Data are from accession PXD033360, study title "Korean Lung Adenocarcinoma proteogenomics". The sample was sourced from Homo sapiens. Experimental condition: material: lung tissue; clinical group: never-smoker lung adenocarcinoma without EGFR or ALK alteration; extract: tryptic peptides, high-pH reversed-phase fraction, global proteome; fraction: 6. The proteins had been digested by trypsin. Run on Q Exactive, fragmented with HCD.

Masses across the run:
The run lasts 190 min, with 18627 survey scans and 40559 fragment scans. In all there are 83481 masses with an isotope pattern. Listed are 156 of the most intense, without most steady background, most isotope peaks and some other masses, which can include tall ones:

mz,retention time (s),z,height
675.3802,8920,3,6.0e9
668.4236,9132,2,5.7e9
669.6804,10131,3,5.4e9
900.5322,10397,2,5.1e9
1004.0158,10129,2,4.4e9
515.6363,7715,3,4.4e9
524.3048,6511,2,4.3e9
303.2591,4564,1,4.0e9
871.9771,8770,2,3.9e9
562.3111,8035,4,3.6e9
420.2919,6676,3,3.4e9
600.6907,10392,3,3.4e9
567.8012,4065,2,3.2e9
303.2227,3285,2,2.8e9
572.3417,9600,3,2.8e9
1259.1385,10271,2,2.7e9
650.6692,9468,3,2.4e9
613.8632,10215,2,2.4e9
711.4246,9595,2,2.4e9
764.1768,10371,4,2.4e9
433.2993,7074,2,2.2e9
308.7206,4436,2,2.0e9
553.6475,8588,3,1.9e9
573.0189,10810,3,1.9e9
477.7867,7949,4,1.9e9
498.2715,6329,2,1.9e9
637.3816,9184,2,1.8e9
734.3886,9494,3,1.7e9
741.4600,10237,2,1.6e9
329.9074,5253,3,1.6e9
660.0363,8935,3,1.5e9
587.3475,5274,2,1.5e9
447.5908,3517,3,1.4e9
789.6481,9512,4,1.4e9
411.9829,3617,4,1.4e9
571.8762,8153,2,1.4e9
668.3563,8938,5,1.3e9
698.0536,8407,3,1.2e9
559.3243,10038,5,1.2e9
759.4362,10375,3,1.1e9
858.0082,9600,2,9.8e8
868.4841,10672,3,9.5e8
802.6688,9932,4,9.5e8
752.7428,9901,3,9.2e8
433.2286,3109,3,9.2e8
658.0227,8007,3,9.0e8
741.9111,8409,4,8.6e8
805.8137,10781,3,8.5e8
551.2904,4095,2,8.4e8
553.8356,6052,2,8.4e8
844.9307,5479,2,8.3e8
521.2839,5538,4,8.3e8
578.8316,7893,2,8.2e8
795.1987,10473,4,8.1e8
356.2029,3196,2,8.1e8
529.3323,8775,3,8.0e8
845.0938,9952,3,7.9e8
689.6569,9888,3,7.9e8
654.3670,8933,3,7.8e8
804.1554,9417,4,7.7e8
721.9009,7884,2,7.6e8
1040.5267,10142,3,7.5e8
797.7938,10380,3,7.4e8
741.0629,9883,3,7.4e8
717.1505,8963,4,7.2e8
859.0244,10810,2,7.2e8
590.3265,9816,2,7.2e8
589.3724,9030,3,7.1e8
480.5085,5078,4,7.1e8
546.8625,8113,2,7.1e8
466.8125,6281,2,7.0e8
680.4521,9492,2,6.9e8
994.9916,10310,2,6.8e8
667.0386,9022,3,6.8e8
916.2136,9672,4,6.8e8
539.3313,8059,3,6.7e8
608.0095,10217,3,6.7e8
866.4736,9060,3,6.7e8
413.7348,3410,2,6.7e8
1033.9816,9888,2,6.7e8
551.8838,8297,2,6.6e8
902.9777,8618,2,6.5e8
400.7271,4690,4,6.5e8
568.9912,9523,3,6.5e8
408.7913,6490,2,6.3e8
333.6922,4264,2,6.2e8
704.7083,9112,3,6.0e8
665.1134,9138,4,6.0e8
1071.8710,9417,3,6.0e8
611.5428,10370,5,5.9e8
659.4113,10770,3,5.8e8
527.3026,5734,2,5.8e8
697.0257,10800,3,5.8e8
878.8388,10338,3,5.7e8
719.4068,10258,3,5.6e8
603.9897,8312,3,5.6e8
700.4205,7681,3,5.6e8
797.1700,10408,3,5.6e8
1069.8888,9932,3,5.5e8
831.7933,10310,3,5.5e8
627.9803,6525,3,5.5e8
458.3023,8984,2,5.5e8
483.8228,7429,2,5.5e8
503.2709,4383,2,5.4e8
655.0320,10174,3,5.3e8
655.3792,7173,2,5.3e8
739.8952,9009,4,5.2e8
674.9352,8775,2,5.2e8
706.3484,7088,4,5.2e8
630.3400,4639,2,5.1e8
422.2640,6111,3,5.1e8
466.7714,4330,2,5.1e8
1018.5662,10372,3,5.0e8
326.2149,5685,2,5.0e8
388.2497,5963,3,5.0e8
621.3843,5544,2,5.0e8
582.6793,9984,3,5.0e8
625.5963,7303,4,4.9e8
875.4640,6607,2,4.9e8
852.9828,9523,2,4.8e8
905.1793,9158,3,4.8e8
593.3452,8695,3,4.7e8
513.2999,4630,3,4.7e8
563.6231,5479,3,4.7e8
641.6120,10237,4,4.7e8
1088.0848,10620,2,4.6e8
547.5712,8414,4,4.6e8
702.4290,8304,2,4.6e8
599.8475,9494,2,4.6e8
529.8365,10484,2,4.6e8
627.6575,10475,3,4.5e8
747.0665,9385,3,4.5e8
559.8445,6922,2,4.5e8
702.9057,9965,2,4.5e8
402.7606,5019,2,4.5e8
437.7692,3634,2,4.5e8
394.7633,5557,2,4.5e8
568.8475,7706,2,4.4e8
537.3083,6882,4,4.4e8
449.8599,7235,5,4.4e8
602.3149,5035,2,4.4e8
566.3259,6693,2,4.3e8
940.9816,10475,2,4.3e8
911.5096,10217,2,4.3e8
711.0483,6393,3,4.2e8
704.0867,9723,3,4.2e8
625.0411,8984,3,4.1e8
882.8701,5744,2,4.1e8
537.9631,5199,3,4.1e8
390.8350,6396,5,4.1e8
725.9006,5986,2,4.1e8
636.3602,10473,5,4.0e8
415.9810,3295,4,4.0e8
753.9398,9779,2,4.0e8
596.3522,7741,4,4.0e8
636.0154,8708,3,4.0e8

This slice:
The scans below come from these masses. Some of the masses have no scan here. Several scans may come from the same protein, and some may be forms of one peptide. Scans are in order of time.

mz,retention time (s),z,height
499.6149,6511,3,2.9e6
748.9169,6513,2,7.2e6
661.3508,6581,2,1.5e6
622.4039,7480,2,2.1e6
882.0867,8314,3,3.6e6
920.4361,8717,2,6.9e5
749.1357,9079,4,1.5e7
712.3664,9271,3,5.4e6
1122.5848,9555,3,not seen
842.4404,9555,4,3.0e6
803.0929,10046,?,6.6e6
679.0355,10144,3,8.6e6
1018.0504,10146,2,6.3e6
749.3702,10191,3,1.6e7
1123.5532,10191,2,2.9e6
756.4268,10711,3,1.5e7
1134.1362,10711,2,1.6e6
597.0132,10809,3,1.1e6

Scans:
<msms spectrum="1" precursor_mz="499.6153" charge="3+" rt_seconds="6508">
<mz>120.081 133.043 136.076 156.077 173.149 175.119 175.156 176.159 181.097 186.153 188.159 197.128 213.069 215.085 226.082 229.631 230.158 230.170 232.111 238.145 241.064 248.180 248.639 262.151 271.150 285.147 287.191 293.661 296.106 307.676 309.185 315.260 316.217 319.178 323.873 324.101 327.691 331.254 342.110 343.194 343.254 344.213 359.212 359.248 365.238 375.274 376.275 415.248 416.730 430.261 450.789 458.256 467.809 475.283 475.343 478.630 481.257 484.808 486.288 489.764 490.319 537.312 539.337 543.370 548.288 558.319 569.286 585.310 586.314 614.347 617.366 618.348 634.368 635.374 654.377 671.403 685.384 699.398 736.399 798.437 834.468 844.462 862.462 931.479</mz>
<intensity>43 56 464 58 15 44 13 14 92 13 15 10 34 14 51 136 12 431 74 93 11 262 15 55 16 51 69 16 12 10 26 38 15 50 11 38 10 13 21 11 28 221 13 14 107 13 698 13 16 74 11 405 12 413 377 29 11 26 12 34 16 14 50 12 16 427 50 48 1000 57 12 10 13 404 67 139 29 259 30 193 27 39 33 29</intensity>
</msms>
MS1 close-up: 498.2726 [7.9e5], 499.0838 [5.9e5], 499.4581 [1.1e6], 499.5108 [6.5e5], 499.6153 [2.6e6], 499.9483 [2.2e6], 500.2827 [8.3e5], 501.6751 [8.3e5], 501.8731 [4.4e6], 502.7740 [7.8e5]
Top hit: [+229.1629]-GGNQLYC[+57.0215]VK[+229.1629]
Certainty: 0.99
Lower-ranked matches: none in contention
Marked peaks:
immonium C(cam): 133.04
immonium Y: 136.08
whole tag: 230.17
b1: 287.19
int. YC[+57.0215]-CO: 296.11
a2: 316.22
int. YC[+57.0215]: 324.10
b2: 344.21
y1-NH3: 359.25
y1: 376.28
a3: 430.26
b3: 458.26
y2: 475.34
a4: 558.32
b4-NH3: 569.29
b4: 586.31
y3-H2O: 617.37
y3-NH3: 618.35
y3: 635.37
a5: 671.40
b5: 699.40
y4: 798.44
a6: 834.47
b6: 862.46

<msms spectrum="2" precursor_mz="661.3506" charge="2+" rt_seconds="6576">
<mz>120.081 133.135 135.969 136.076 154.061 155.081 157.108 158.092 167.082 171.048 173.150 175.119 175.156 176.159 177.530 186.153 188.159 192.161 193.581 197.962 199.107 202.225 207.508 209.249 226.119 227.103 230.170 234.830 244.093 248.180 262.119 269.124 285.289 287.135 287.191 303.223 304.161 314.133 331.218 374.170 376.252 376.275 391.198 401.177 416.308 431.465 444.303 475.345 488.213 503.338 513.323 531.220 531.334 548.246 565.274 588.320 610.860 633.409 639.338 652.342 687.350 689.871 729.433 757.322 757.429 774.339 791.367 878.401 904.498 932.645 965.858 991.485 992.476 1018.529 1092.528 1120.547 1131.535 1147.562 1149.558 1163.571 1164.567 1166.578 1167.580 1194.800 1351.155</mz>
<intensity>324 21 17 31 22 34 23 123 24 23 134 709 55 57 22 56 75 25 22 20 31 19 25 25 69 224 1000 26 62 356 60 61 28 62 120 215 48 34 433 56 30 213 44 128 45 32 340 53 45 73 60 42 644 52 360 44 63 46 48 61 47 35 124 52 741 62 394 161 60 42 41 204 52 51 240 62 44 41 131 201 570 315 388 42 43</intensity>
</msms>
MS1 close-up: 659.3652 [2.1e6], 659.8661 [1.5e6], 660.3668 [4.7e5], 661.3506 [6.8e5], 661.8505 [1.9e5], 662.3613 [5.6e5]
Top hit: [+229.1629]-TLSPEFNER
Certainty: 0.99
Lower-ranked matches: none in contention
Marked peaks:
immonium F: 120.08
y1-H2O: 157.11
y1-NH3: 158.09
y1: 175.12
int. PE-CO: 199.11
int. PE: 227.10
whole tag: 230.17
int. NE: 244.09
int. FN: 262.12
y2-NH3: 287.14
a1: 303.22
y2: 304.16
int. SPE: 314.13
b1: 331.22
int. PEF: 374.17
y3-NH3: 401.18
a2: 416.31
b2: 444.30
int. PEFN: 488.21
a3: 503.34
b3-H2O: 513.32
b3: 531.33
y4-NH3: 548.25
y4: 565.27
p-H2O^2+: 652.34
a5: 729.43
b5: 757.43
y6-NH3: 774.34
y6: 791.37
y7: 878.40
b6: 904.50
y8: 991.49

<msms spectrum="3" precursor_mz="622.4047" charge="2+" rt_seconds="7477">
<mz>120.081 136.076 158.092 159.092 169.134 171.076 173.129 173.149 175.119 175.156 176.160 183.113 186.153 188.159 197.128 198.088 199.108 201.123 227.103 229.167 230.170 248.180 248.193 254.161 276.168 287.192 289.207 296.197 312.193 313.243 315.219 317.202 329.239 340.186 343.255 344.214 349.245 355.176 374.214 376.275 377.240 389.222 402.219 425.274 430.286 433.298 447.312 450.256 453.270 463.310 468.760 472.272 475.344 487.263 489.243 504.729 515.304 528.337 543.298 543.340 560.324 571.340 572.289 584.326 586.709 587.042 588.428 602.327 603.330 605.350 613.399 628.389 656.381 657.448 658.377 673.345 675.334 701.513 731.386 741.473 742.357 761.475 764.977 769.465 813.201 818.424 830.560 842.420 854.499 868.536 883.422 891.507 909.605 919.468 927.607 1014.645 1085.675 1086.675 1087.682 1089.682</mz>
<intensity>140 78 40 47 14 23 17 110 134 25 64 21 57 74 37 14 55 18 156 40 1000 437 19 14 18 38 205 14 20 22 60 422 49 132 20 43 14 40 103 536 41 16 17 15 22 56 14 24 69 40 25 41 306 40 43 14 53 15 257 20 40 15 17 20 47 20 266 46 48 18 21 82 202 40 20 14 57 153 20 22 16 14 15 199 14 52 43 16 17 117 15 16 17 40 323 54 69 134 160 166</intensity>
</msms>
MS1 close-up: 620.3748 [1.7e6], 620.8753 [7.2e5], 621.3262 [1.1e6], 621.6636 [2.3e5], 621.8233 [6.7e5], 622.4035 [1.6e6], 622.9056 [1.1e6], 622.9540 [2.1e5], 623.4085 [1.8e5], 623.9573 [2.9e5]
Top hit: [+229.1629]-SPEILVK[+229.1629]
Certainty: 0.99
Lower-ranked matches: none in contention
Marked peaks:
whole tag: 230.17
a1: 289.21
b1: 317.20
int. PEI: 340.19
y1: 376.28
int. PEIL: 453.27
y2: 475.34
a3: 515.30
b3: 543.30
y3: 588.43
p-H2O^2+: 613.40
a4: 628.39
b4: 656.38
y4: 701.51
a5: 741.47
b5: 769.47
y5: 830.56
b6: 868.54
y6-H2O: 909.61
y6: 927.61

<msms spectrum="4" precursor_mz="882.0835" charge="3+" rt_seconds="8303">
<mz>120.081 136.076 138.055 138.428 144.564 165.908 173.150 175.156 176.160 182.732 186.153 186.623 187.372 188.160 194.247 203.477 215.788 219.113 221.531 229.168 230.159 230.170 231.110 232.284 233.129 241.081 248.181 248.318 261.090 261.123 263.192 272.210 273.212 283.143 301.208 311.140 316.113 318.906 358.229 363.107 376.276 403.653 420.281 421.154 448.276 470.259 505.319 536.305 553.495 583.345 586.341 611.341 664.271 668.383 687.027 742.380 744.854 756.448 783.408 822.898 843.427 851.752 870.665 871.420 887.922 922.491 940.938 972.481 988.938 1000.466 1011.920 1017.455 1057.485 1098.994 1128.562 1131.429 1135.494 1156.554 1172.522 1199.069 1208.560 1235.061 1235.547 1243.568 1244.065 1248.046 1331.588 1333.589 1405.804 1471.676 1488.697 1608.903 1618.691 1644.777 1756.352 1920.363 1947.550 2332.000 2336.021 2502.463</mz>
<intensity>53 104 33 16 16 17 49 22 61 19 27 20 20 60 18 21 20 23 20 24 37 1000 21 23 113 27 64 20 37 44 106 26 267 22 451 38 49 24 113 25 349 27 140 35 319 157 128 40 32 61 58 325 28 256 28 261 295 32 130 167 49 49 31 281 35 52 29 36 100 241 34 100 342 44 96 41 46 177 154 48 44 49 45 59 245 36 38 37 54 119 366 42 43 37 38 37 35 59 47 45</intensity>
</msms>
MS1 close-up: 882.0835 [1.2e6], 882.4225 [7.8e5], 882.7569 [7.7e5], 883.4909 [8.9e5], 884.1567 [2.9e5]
Top hit: [+229.1629]-AFYMEEGVPYC[+57.0215]ERDYEK[+229.1629]
Certainty: 0.99
Lower-ranked matches: none in contention
Marked peaks:
immonium F: 120.08
immonium Y: 136.08
whole tag: 230.17
int. PY-CO: 233.13
int. ME: 261.09
int. PY: 261.12
a1: 273.21
int. FY-CO: 283.14
b1: 301.21
int. FY: 311.14
int. EEG: 316.11
y1: 376.28
a2: 420.28
int. PYC[+57.0215]: 421.15
b2: 448.28
y5^2+: 470.26
y2: 505.32
a3: 583.35
b3: 611.34
y3: 668.38
b4: 742.38
y9^2+: 744.85
y4: 783.41
y11^2+: 822.90
a5: 843.43
b5: 871.42
y5-NH3: 922.49
b14^2+: 988.94
b6: 1000.47
y14^2+: 1017.46
b7: 1057.49
y15^2+: 1098.99
a8: 1128.56
b8: 1156.55
y16^2+: 1172.52
y9-NH3: 1471.68
y9: 1488.70
y11: 1644.78

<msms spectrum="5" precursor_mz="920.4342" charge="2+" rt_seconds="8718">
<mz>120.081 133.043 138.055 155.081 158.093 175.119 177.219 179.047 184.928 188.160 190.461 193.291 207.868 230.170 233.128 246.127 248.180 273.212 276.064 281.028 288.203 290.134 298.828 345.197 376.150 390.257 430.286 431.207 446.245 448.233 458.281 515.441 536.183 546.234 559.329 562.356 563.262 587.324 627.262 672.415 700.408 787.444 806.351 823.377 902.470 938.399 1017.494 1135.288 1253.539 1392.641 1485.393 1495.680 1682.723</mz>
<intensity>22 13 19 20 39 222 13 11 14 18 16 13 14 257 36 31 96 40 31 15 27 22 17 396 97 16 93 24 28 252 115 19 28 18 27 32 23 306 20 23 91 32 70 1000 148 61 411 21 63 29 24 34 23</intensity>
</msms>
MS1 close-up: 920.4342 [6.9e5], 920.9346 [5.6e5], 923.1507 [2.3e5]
Top hit: [+229.1629]-DIELSDDPYDC[+57.0215]IR
Certainty: 0.99
Lower-ranked matches: none in contention
Marked peaks:
immonium C(cam): 133.04
y1-NH3: 158.09
y1: 175.12
whole tag: 230.17
int. DC[+57.0215]: 276.06
y2: 288.20
b1: 345.20
int. DPY: 376.15
a2: 430.29
y3-NH3: 431.21
y3: 448.23
b2: 458.28
int. PYDC[+57.0215]: 536.18
y4-NH3: 546.23
a3: 559.33
y4: 563.26
b3: 587.32
a4: 672.42
b4: 700.41
b5: 787.44
y6-NH3: 806.35
y6: 823.38
b6: 902.47
y7: 938.40
b7: 1017.49
y10: 1253.54
b10: 1392.64
y12: 1495.68

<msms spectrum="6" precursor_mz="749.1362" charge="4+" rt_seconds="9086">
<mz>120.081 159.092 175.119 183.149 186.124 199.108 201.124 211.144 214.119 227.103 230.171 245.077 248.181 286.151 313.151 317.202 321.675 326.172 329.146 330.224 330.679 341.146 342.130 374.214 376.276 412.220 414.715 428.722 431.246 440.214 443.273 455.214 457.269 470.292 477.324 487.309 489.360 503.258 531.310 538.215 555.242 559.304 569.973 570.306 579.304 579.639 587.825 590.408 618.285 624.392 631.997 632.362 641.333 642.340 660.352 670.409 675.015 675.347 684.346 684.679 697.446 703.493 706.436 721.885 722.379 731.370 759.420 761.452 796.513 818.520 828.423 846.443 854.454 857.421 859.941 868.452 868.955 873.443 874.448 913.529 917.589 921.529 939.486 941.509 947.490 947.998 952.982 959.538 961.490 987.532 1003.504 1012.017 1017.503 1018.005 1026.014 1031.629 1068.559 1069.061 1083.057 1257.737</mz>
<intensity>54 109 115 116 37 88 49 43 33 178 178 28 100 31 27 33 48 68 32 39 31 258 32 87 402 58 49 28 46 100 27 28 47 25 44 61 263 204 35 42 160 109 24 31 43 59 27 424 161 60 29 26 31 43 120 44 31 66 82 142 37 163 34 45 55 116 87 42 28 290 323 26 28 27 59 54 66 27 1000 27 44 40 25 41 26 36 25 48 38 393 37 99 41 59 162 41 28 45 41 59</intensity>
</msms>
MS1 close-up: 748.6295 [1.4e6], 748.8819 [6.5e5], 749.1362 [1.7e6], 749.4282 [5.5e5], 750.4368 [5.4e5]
Top hit: [+229.1629]-RTLSPEFNERFEWELPLDEAQR picked at isotope +2
Certainty: 0.99
Lower-ranked matches: none in contention
Marked peaks:
immonium F: 120.08
immonium W: 159.09
y1: 175.12
whole tag: 230.17
y2-NH3: 286.15
int. PLD: 326.17
int. EAQ: 329.15
y3: 374.21
y7^2+: 414.72
int. PLDE: 455.21
b6^2+: 457.27
b2-NH3: 470.29
y4: 503.26
b12^3+: 579.30
b12^3+ iso1: 579.64
b8^2+: 587.83
y5: 618.29
b13^3+: 641.33
b4-NH3: 670.41
b14^3+: 684.35
b14^3+ iso1: 684.68
b10-NH3^2+: 721.89
y6: 731.37
y7: 828.42
b12-NH3^2+: 859.94
b12^2+: 868.45
b12^2+ iso1: 868.96
b19^3+: 873.44
b6: 913.53
y8: 941.51
b13-NH3^2+: 952.98
b13^2+: 961.49
b14-NH3^2+: 1017.50
b14-NH3^2+ iso1: 1018.01
b14^2+: 1026.01

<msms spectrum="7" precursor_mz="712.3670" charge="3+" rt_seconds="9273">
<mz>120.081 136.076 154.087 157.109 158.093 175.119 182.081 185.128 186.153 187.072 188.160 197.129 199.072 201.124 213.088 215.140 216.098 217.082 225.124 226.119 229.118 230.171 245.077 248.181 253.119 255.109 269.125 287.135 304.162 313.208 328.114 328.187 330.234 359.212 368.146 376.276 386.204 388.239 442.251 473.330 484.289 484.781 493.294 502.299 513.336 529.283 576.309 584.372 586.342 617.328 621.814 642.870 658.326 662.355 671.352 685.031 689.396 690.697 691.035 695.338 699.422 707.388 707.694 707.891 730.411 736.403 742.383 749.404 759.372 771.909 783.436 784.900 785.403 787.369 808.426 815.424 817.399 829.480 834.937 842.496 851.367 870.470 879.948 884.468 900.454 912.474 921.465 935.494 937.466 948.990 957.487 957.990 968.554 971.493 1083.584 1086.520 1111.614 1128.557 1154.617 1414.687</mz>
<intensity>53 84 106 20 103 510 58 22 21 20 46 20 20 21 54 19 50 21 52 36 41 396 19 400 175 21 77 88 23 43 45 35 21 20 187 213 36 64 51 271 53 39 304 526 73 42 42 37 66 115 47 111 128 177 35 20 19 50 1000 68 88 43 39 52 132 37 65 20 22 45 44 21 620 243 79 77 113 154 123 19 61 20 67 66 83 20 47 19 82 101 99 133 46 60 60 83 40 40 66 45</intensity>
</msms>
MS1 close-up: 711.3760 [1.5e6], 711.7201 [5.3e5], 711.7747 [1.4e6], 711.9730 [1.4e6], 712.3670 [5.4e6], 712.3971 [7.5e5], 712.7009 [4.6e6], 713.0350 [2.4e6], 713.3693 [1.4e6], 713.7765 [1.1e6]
Top hit: [+229.1629]-M[+15.9949]ESEELADRVLDVVER
Certainty: 0.99
Lower-ranked matches: none in contention
Marked peaks:
y1-H2O: 157.11
y1-NH3: 158.09
y1: 175.12
whole tag: 230.17
y2-NH3: 287.14
y2: 304.16
int. VLD: 328.19
y3-NH3: 386.20
b2-CH4SO: 442.25
y4-H2O: 484.29
y8-NH3^2+: 484.78
y8^2+: 493.29
y4: 502.30
b3-CH4SO: 529.28
y5: 617.33
y11^2+: 642.87
b4-CH4SO: 658.33
p-CH4SO^3+: 691.04
y12^2+: 707.39
y12^2+ iso1: 707.89
y6: 730.41
y13^2+: 771.91
b5-CH4SO: 787.37
y14^2+: 815.42
b12^2+: 817.40
y7: 829.48
b5: 851.37
y15^2+: 879.95
b6-CH4SO: 900.45
y8-NH3: 968.55
b7-CH4SO: 971.49
y9-NH3: 1083.58
b8-CH4SO: 1086.52
y10-NH3: 1154.62

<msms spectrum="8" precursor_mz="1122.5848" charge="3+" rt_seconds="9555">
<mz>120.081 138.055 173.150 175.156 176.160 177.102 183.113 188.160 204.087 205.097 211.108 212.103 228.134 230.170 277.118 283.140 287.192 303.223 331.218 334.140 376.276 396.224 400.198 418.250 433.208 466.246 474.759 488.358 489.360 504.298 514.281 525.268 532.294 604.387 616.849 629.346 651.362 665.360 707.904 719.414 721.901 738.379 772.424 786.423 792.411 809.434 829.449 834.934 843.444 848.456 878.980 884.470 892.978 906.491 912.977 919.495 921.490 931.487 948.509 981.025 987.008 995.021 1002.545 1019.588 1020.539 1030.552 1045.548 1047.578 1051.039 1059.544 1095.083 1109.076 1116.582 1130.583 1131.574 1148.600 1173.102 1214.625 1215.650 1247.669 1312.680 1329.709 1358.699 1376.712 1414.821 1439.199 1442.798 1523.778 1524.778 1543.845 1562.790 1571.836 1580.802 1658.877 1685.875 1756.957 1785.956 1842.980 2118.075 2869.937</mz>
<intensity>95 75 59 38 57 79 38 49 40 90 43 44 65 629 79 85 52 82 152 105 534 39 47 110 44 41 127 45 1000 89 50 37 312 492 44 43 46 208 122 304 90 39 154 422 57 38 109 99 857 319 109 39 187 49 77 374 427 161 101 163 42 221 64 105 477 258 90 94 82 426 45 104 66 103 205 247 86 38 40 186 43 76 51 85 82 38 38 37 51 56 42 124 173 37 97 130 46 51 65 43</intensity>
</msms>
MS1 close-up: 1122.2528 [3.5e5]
Top hit: [+229.1629]-TSNPYRVPANLENVGFEVQTAEDDLK[+229.1629] picked at isotope +1
Certainty: 0.99
Lower-ranked matches: none in contention
Marked peaks:
immonium F: 120.08
int. GF-CO: 177.10
int. GF: 205.10
int. NP: 212.10
int. NL: 228.13
whole tag: 230.17
int. FE: 277.12
int. PAN: 283.14
a1: 303.22
b1: 331.22
int. GFE: 334.14
y1: 376.28
int. PANL: 396.22
b2: 418.25
int. VGFE: 433.21
b6-NH3^2+: 466.25
b6^2+: 474.76
y2: 489.36
a3: 504.30
b3-H2O: 514.28
int. PANLE: 525.27
b3: 532.29
y3: 604.39
b4: 629.35
b10^2+: 665.36
y4: 719.41
b11^2+: 721.90
b12^2+: 786.42
b5: 792.41
b13-NH3^2+: 834.93
b13^2+: 843.44
y5: 848.46
b14-NH3^2+: 884.47
b14^2+: 892.98
b15-NH3^2+: 912.98
y6: 919.50
b15^2+: 921.49
b6-NH3: 931.49
b6: 948.51
b16^2+: 995.02
a7: 1019.59
y7: 1020.54
b7-NH3: 1030.55
b7: 1047.58
b17-NH3^2+: 1051.04
b17^2+: 1059.54
b18^2+: 1109.08
p-NH3^3+: 1116.58
y8-H2O: 1130.58
y8-NH3: 1131.57
y8: 1148.60
b19^2+: 1173.10
b20-H2O^2+: 1214.63
y9: 1247.67
b10-NH3: 1312.68
b10: 1329.71
y10-H2O: 1358.70
y10: 1376.71
b11: 1442.80
y11: 1523.78
y11 iso1: 1524.78
a12: 1543.85
y12-H2O: 1562.79
b12: 1571.84
y12: 1580.80
b13: 1685.88
b17: 2118.08

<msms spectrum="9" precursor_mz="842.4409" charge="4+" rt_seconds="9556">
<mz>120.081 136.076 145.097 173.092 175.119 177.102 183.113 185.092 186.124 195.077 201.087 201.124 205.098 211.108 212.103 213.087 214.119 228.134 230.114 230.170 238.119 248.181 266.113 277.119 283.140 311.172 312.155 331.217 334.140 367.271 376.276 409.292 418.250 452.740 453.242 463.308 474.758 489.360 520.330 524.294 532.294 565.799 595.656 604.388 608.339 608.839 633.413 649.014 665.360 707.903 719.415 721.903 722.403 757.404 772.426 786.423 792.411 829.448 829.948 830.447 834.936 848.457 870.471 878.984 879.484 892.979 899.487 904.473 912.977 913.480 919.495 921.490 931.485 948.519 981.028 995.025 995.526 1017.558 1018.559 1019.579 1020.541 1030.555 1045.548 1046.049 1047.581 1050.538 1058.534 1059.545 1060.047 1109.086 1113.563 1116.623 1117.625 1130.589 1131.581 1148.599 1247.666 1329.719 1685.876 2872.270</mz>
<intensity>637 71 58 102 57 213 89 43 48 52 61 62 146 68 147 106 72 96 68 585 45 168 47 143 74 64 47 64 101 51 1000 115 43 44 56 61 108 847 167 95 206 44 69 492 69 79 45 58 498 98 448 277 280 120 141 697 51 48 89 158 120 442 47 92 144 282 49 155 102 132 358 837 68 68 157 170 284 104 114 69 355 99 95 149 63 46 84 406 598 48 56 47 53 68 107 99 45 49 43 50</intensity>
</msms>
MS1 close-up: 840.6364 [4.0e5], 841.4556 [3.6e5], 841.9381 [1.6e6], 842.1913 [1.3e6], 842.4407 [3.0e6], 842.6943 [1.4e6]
Top hit: [+229.1629]-TSNPYRVPANLENVGFEVQTAEDDLK[+229.1629] picked at isotope +2
Certainty: 0.99
Lower-ranked matches: none in contention
Marked peaks:
immonium F: 120.08
immonium Y: 136.08
int. TA-CO: 145.10
int. TA: 173.09
int. GF-CO: 177.10
int. NV-CO: 186.12
int. AE: 201.09
int. GF: 205.10
int. NP: 212.10
int. NV: 214.12
int. NL: 228.13
int. QT: 230.11
whole tag: 230.17
int. FE: 277.12
int. PAN: 283.14
b1: 331.22
int. GFE: 334.14
y1: 376.28
b2: 418.25
b6^2+: 474.76
y2: 489.36
b7^2+: 524.29
b3: 532.29
y8-H2O^2+: 565.80
y3: 604.39
b9^2+: 608.34
b9^2+ iso1: 608.84
b10^2+: 665.36
y4: 719.42
b11^2+: 721.90
b11^2+ iso1: 722.40
b12^2+: 786.42
b5: 792.41
y5-H2O: 830.45
b13-NH3^2+: 834.94
y5: 848.46
b14^2+: 892.98
b15-NH3^2+: 912.98
b15-NH3^2+ iso1: 913.48
y6: 919.50
b15^2+: 921.49
b6-NH3: 931.49
b6: 948.52
b16^2+: 995.03
b16^2+ iso1: 995.53
a7: 1019.58
y7: 1020.54
b7-NH3: 1030.56
b7: 1047.58
b17-H2O^2+: 1050.54
b17^2+: 1059.55
b17^2+ iso1: 1060.05
b18^2+: 1109.09
y8-H2O: 1130.59
y8-NH3: 1131.58
y8: 1148.60
y9: 1247.67
b10: 1329.72
b13: 1685.88

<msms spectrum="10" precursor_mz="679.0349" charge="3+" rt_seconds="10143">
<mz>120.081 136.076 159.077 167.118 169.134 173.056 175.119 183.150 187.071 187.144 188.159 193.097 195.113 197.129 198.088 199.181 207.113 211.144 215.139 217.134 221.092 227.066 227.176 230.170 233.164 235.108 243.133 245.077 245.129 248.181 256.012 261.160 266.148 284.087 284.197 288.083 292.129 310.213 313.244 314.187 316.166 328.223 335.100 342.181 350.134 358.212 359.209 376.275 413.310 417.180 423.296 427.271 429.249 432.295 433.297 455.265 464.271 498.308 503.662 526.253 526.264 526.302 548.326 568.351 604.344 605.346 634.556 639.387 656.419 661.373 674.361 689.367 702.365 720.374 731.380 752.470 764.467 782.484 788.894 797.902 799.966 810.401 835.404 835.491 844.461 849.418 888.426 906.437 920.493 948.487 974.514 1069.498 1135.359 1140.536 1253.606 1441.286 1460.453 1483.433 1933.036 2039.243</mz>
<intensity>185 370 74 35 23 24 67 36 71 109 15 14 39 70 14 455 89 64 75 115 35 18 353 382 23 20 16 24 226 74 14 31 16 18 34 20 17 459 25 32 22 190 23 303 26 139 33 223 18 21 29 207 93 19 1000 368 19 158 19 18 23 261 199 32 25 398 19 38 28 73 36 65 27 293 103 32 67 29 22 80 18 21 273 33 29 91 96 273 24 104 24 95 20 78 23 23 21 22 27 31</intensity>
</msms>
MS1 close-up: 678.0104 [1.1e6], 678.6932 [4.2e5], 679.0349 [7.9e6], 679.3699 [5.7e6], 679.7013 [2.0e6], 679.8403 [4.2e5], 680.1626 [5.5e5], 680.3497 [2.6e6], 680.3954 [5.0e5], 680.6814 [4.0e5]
Top hit: IITIPPFLAYGEDGDGK[+229.1629]
Certainty: 0.99
Lower-ranked matches: none in contention
Marked peaks:
immonium F: 120.08
immonium Y: 136.08
int. GE-CO: 159.08
int. PP-CO: 167.12
int. DG: 173.06
int. IP-CO: 183.15
int. GE: 187.07
int. IT-CO: 187.14
int. YG-CO: 193.10
int. PP: 195.11
int. IT-H2O: 197.13
a2: 199.18
int. AY-CO: 207.11
int. IP: 211.14
int. IT: 215.14
int. PF-CO: 217.13
int. YG: 221.09
int. ED-H2O: 227.07
b2: 227.18
whole tag: 230.17
int. FL-CO: 233.16
int. AY: 235.11
int. ED: 245.08
int. PF: 245.13
int. FL: 261.16
int. DGD: 288.08
int. AYG: 292.13
b3-H2O: 310.21
b3: 328.22
int. PPF: 342.18
int. YGE: 350.13
int. PFL: 358.21
y1: 376.28
b4-H2O: 423.30
int. PFLA: 429.25
y2: 433.30
int. IPPF: 455.27
y8-H2O^2+: 526.25
int. PPFLA: 526.30
y3: 548.33
y4: 605.35
int. PPFLAY: 689.37
y5-H2O: 702.37
y5: 720.37
b7-H2O: 764.47
b7: 782.48
y13-H2O^2+: 788.89
y13^2+: 797.90
y6: 849.42
y7-H2O: 888.43
y7: 906.44
y8: 1069.50
y9: 1140.54

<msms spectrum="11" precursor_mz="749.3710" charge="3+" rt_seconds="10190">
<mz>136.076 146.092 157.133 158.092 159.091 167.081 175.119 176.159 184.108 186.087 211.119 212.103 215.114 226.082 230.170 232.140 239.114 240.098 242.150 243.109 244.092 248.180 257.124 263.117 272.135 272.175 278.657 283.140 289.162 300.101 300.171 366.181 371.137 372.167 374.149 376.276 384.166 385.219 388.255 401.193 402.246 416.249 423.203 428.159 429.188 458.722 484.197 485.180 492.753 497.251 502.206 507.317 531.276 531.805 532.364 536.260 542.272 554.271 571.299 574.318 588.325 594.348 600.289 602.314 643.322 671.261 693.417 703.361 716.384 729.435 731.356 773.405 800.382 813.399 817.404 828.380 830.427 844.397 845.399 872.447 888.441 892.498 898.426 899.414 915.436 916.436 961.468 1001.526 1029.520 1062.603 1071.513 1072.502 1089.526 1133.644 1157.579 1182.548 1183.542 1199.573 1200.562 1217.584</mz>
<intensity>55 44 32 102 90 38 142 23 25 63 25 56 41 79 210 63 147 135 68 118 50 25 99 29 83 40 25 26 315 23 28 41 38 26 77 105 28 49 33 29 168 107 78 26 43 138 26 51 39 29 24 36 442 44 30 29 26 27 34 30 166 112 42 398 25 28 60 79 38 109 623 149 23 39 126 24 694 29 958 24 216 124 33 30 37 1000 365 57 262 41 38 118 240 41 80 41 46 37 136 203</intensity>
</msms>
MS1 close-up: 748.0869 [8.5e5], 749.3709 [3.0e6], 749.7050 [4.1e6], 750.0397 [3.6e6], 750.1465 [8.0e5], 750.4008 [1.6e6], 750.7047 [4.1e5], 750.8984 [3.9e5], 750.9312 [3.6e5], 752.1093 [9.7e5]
Top hit: [+229.1629]-WDAENAIQQMGGQWLGGR
Certainty: 0.99
Lower-ranked matches: none in contention
Marked peaks:
y1-NH3: 158.09
immonium W: 159.09
y1: 175.12
int. NA: 186.09
y2-NH3: 215.11
int. EN-H2O: 226.08
whole tag: 230.17
y2: 232.14
int. IQ: 242.15
int. GGQ: 243.11
int. EN: 244.09
int. QQ: 257.12
y3-NH3: 272.14
int. WL-CO: 272.18
y3: 289.16
int. WL: 300.17
int. GQW: 372.17
int. QMGG: 374.15
y4-NH3: 385.22
a1: 388.26
y4: 402.25
b1: 416.25
int. GGQW: 429.19
b2: 531.28
y5-NH3: 571.30
a3: 574.32
y5: 588.33
b3: 602.31
a4: 703.36
y6: 716.38
b4: 731.36
y7: 773.41
y8-NH3: 813.40
a5: 817.40
b5-NH3: 828.38
y8: 830.43
b5: 845.40
a6: 888.44
b6-H2O: 898.43
b6-NH3: 899.41
b6: 916.44
y9: 961.47
a7: 1001.53
b7: 1029.52
y10-NH3: 1072.50
y10: 1089.53
b8: 1157.58
y11-NH3: 1200.56
y11: 1217.58

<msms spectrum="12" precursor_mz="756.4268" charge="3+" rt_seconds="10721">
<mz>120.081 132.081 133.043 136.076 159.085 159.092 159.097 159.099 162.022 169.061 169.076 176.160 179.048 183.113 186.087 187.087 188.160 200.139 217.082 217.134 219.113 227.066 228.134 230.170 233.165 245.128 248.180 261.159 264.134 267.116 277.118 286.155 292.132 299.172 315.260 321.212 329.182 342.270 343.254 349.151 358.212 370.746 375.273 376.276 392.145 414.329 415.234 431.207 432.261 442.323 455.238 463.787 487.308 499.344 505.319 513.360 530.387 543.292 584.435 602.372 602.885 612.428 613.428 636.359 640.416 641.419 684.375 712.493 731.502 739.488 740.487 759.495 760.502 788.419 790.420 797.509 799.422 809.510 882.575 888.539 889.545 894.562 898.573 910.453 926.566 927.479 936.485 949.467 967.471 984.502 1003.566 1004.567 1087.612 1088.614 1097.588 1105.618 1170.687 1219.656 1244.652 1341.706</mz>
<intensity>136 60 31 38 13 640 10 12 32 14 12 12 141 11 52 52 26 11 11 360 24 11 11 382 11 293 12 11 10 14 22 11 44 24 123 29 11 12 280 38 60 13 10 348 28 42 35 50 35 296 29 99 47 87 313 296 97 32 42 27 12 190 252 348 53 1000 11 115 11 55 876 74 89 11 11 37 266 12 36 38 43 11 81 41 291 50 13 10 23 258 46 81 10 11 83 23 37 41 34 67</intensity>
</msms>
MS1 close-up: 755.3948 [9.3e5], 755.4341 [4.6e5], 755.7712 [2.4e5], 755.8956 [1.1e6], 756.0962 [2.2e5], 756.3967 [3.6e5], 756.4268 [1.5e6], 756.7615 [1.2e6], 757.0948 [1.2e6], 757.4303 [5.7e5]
Top hit: [+229.1629]-IVAQVWPFLGQYMEK[+229.1629]
Certainty: 0.99
Lower-ranked matches: none in contention
Marked peaks:
immonium F: 120.08
immonium Y: 136.08
immonium W: 159.09
int. GQ: 186.09
int. QV-CO: 200.14
int. PF-CO: 217.13
int. QV: 228.13
whole tag: 230.17
int. FL-CO: 233.17
int. PF: 245.13
int. FL: 261.16
int. QY-CO: 264.13
int. VW: 286.16
int. QY: 292.13
int. VAQ: 299.17
a1: 315.26
b1: 343.25
int. GQY: 349.15
int. PFL: 358.21
y1: 376.28
a2: 414.33
int. PFLG: 415.23
int. WPF: 431.21
b2: 442.32
y5-H2O^2+: 455.24
y2-H2O: 487.31
y2: 505.32
b3: 513.36
int. PFLGQ: 543.29
y3: 636.36
b4: 641.42
a5: 712.49
b5: 740.49
y4: 799.42
a6: 898.57
y5-NH3: 910.45
b6: 926.57
y5: 927.48
y6-NH3: 967.47
y6: 984.50
y7: 1097.59
b8: 1170.69
y8: 1244.65
y9: 1341.71

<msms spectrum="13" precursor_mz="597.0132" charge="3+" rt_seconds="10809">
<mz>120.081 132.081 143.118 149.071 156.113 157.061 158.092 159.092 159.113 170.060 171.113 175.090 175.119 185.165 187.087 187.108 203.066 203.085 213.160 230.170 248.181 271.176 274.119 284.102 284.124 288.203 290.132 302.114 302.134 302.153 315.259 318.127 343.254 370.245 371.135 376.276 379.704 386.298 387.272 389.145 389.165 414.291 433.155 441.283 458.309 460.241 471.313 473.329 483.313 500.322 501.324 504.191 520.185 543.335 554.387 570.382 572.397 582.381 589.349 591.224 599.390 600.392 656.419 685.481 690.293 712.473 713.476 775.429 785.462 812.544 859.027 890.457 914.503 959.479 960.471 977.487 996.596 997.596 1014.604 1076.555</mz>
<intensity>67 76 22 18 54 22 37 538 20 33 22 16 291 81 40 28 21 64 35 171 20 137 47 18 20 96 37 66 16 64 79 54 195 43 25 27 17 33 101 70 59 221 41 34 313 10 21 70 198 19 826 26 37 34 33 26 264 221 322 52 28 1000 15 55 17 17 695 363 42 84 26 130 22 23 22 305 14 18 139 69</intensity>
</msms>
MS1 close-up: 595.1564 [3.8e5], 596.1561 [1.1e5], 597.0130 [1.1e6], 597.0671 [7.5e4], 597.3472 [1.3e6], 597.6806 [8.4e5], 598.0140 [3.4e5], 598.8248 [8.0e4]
Top hit: [+229.1629]-LASVLVSDWMAVIR
Certainty: 0.99
Lower-ranked matches: none in contention
Marked peaks:
int. AV-CO: 143.12
y1-NH3: 158.09
immonium W: 159.09
int. SV-CO: 159.11
int. AV: 171.11
int. MA-CO: 175.09
y1: 175.12
int. VL-CO: 185.17
int. SV: 187.11
int. SD: 203.07
int. MA: 203.09
int. VL: 213.16
whole tag: 230.17
y2-NH3: 271.18
int. DW-CO: 274.12
int. VSD-H2O: 284.12
y2: 288.20
int. WM-CO: 290.13
int. DW: 302.11
int. VSD: 302.13
int. MAV: 302.15
a1: 315.26
int. WM: 318.13
b1: 343.25
y3-NH3: 370.25
int. SDW-H2O: 371.14
y6-NH3^2+: 379.70
a2: 386.30
y3: 387.27
int. SDW: 389.15
int. WMA: 389.17
b2: 414.29
int. DWM: 433.16
y4-NH3: 441.28
y4: 458.31
a3: 473.33
b3-H2O: 483.31
b3: 501.32
int. DWMA: 504.19
int. SDWM: 520.19
a4: 572.40
b4-H2O: 582.38
y5: 589.35
b4: 600.39
a5: 685.48
b5: 713.48
y6: 775.43
b6: 812.54
y7: 890.46
y8-H2O: 959.48
y8: 977.49
b8-H2O: 996.60
b8: 1014.60
y9: 1076.56

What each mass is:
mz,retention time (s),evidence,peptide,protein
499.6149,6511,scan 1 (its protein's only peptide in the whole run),[+229.1629]-GGNQLYC[+57.0215]VK[+229.1629],C6 (rests on one peptide)
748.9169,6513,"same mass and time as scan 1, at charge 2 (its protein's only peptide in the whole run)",[+229.1629]-GGNQLYC[+57.0215]VK[+229.1629],C6 (rests on one peptide)
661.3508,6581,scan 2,[+229.1629]-TLSPEFNER,ESYT1
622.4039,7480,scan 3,[+229.1629]-SPEILVK[+229.1629],PPP1R10
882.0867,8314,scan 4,[+229.1629]-AFYMEEGVPYC[+57.0215]ERDYEK[+229.1629],PDLIM7
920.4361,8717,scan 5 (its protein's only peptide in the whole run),[+229.1629]-DIELSDDPYDC[+57.0215]IR,EXOSC7 (rests on one peptide)
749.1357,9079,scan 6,[+229.1629]-RTLSPEFNERFEWELPLDEAQR picked at isotope +2,ESYT1
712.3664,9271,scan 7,[+229.1629]-M[+15.9949]ESEELADRVLDVVER,ENTPD1
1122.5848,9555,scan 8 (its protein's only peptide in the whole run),[+229.1629]-TSNPYRVPANLENVGFEVQTAEDDLK[+229.1629] picked at isotope +1,C6 (rests on one peptide)
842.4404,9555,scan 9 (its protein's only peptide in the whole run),[+229.1629]-TSNPYRVPANLENVGFEVQTAEDDLK[+229.1629] picked at isotope +2,C6 (rests on one peptide)
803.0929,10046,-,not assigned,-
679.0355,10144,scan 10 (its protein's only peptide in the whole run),IITIPPFLAYGEDGDGK[+229.1629],FKBP9 (rests on one peptide)
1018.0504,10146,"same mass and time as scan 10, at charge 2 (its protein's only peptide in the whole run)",IITIPPFLAYGEDGDGK[+229.1629],FKBP9 (rests on one peptide)
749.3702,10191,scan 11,[+229.1629]-WDAENAIQQMGGQWLGGR,TIA1
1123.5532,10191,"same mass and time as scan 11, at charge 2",[+229.1629]-WDAENAIQQMGGQWLGGR,TIA1
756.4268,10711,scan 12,[+229.1629]-IVAQVWPFLGQYMEK[+229.1629],ESYT1
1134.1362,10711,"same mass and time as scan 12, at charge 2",[+229.1629]-IVAQVWPFLGQYMEK[+229.1629],ESYT1
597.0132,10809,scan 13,[+229.1629]-LASVLVSDWMAVIR,PPP1R10

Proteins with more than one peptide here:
- Scans 1, 8 and 9: 2 peptides of Complement component C6 (C6, P13671). These scans cover residues 226-251 and 891-899 of its 934 residues.
- Scans 2, 6 and 12: 3 peptides of Extended synaptotagmin-1 (ESYT1, Q9BSJ8). These scans cover residues 145-159 and 1031-1052 of its 1104 residues.
- Scans 3 and 13: 2 peptides of Serine/threonine-protein phosphatase 1 regulatory subunit 10 (PPP1R10, Q96QC0). These scans cover residues 59-65 and 132-145 of its 940 residues.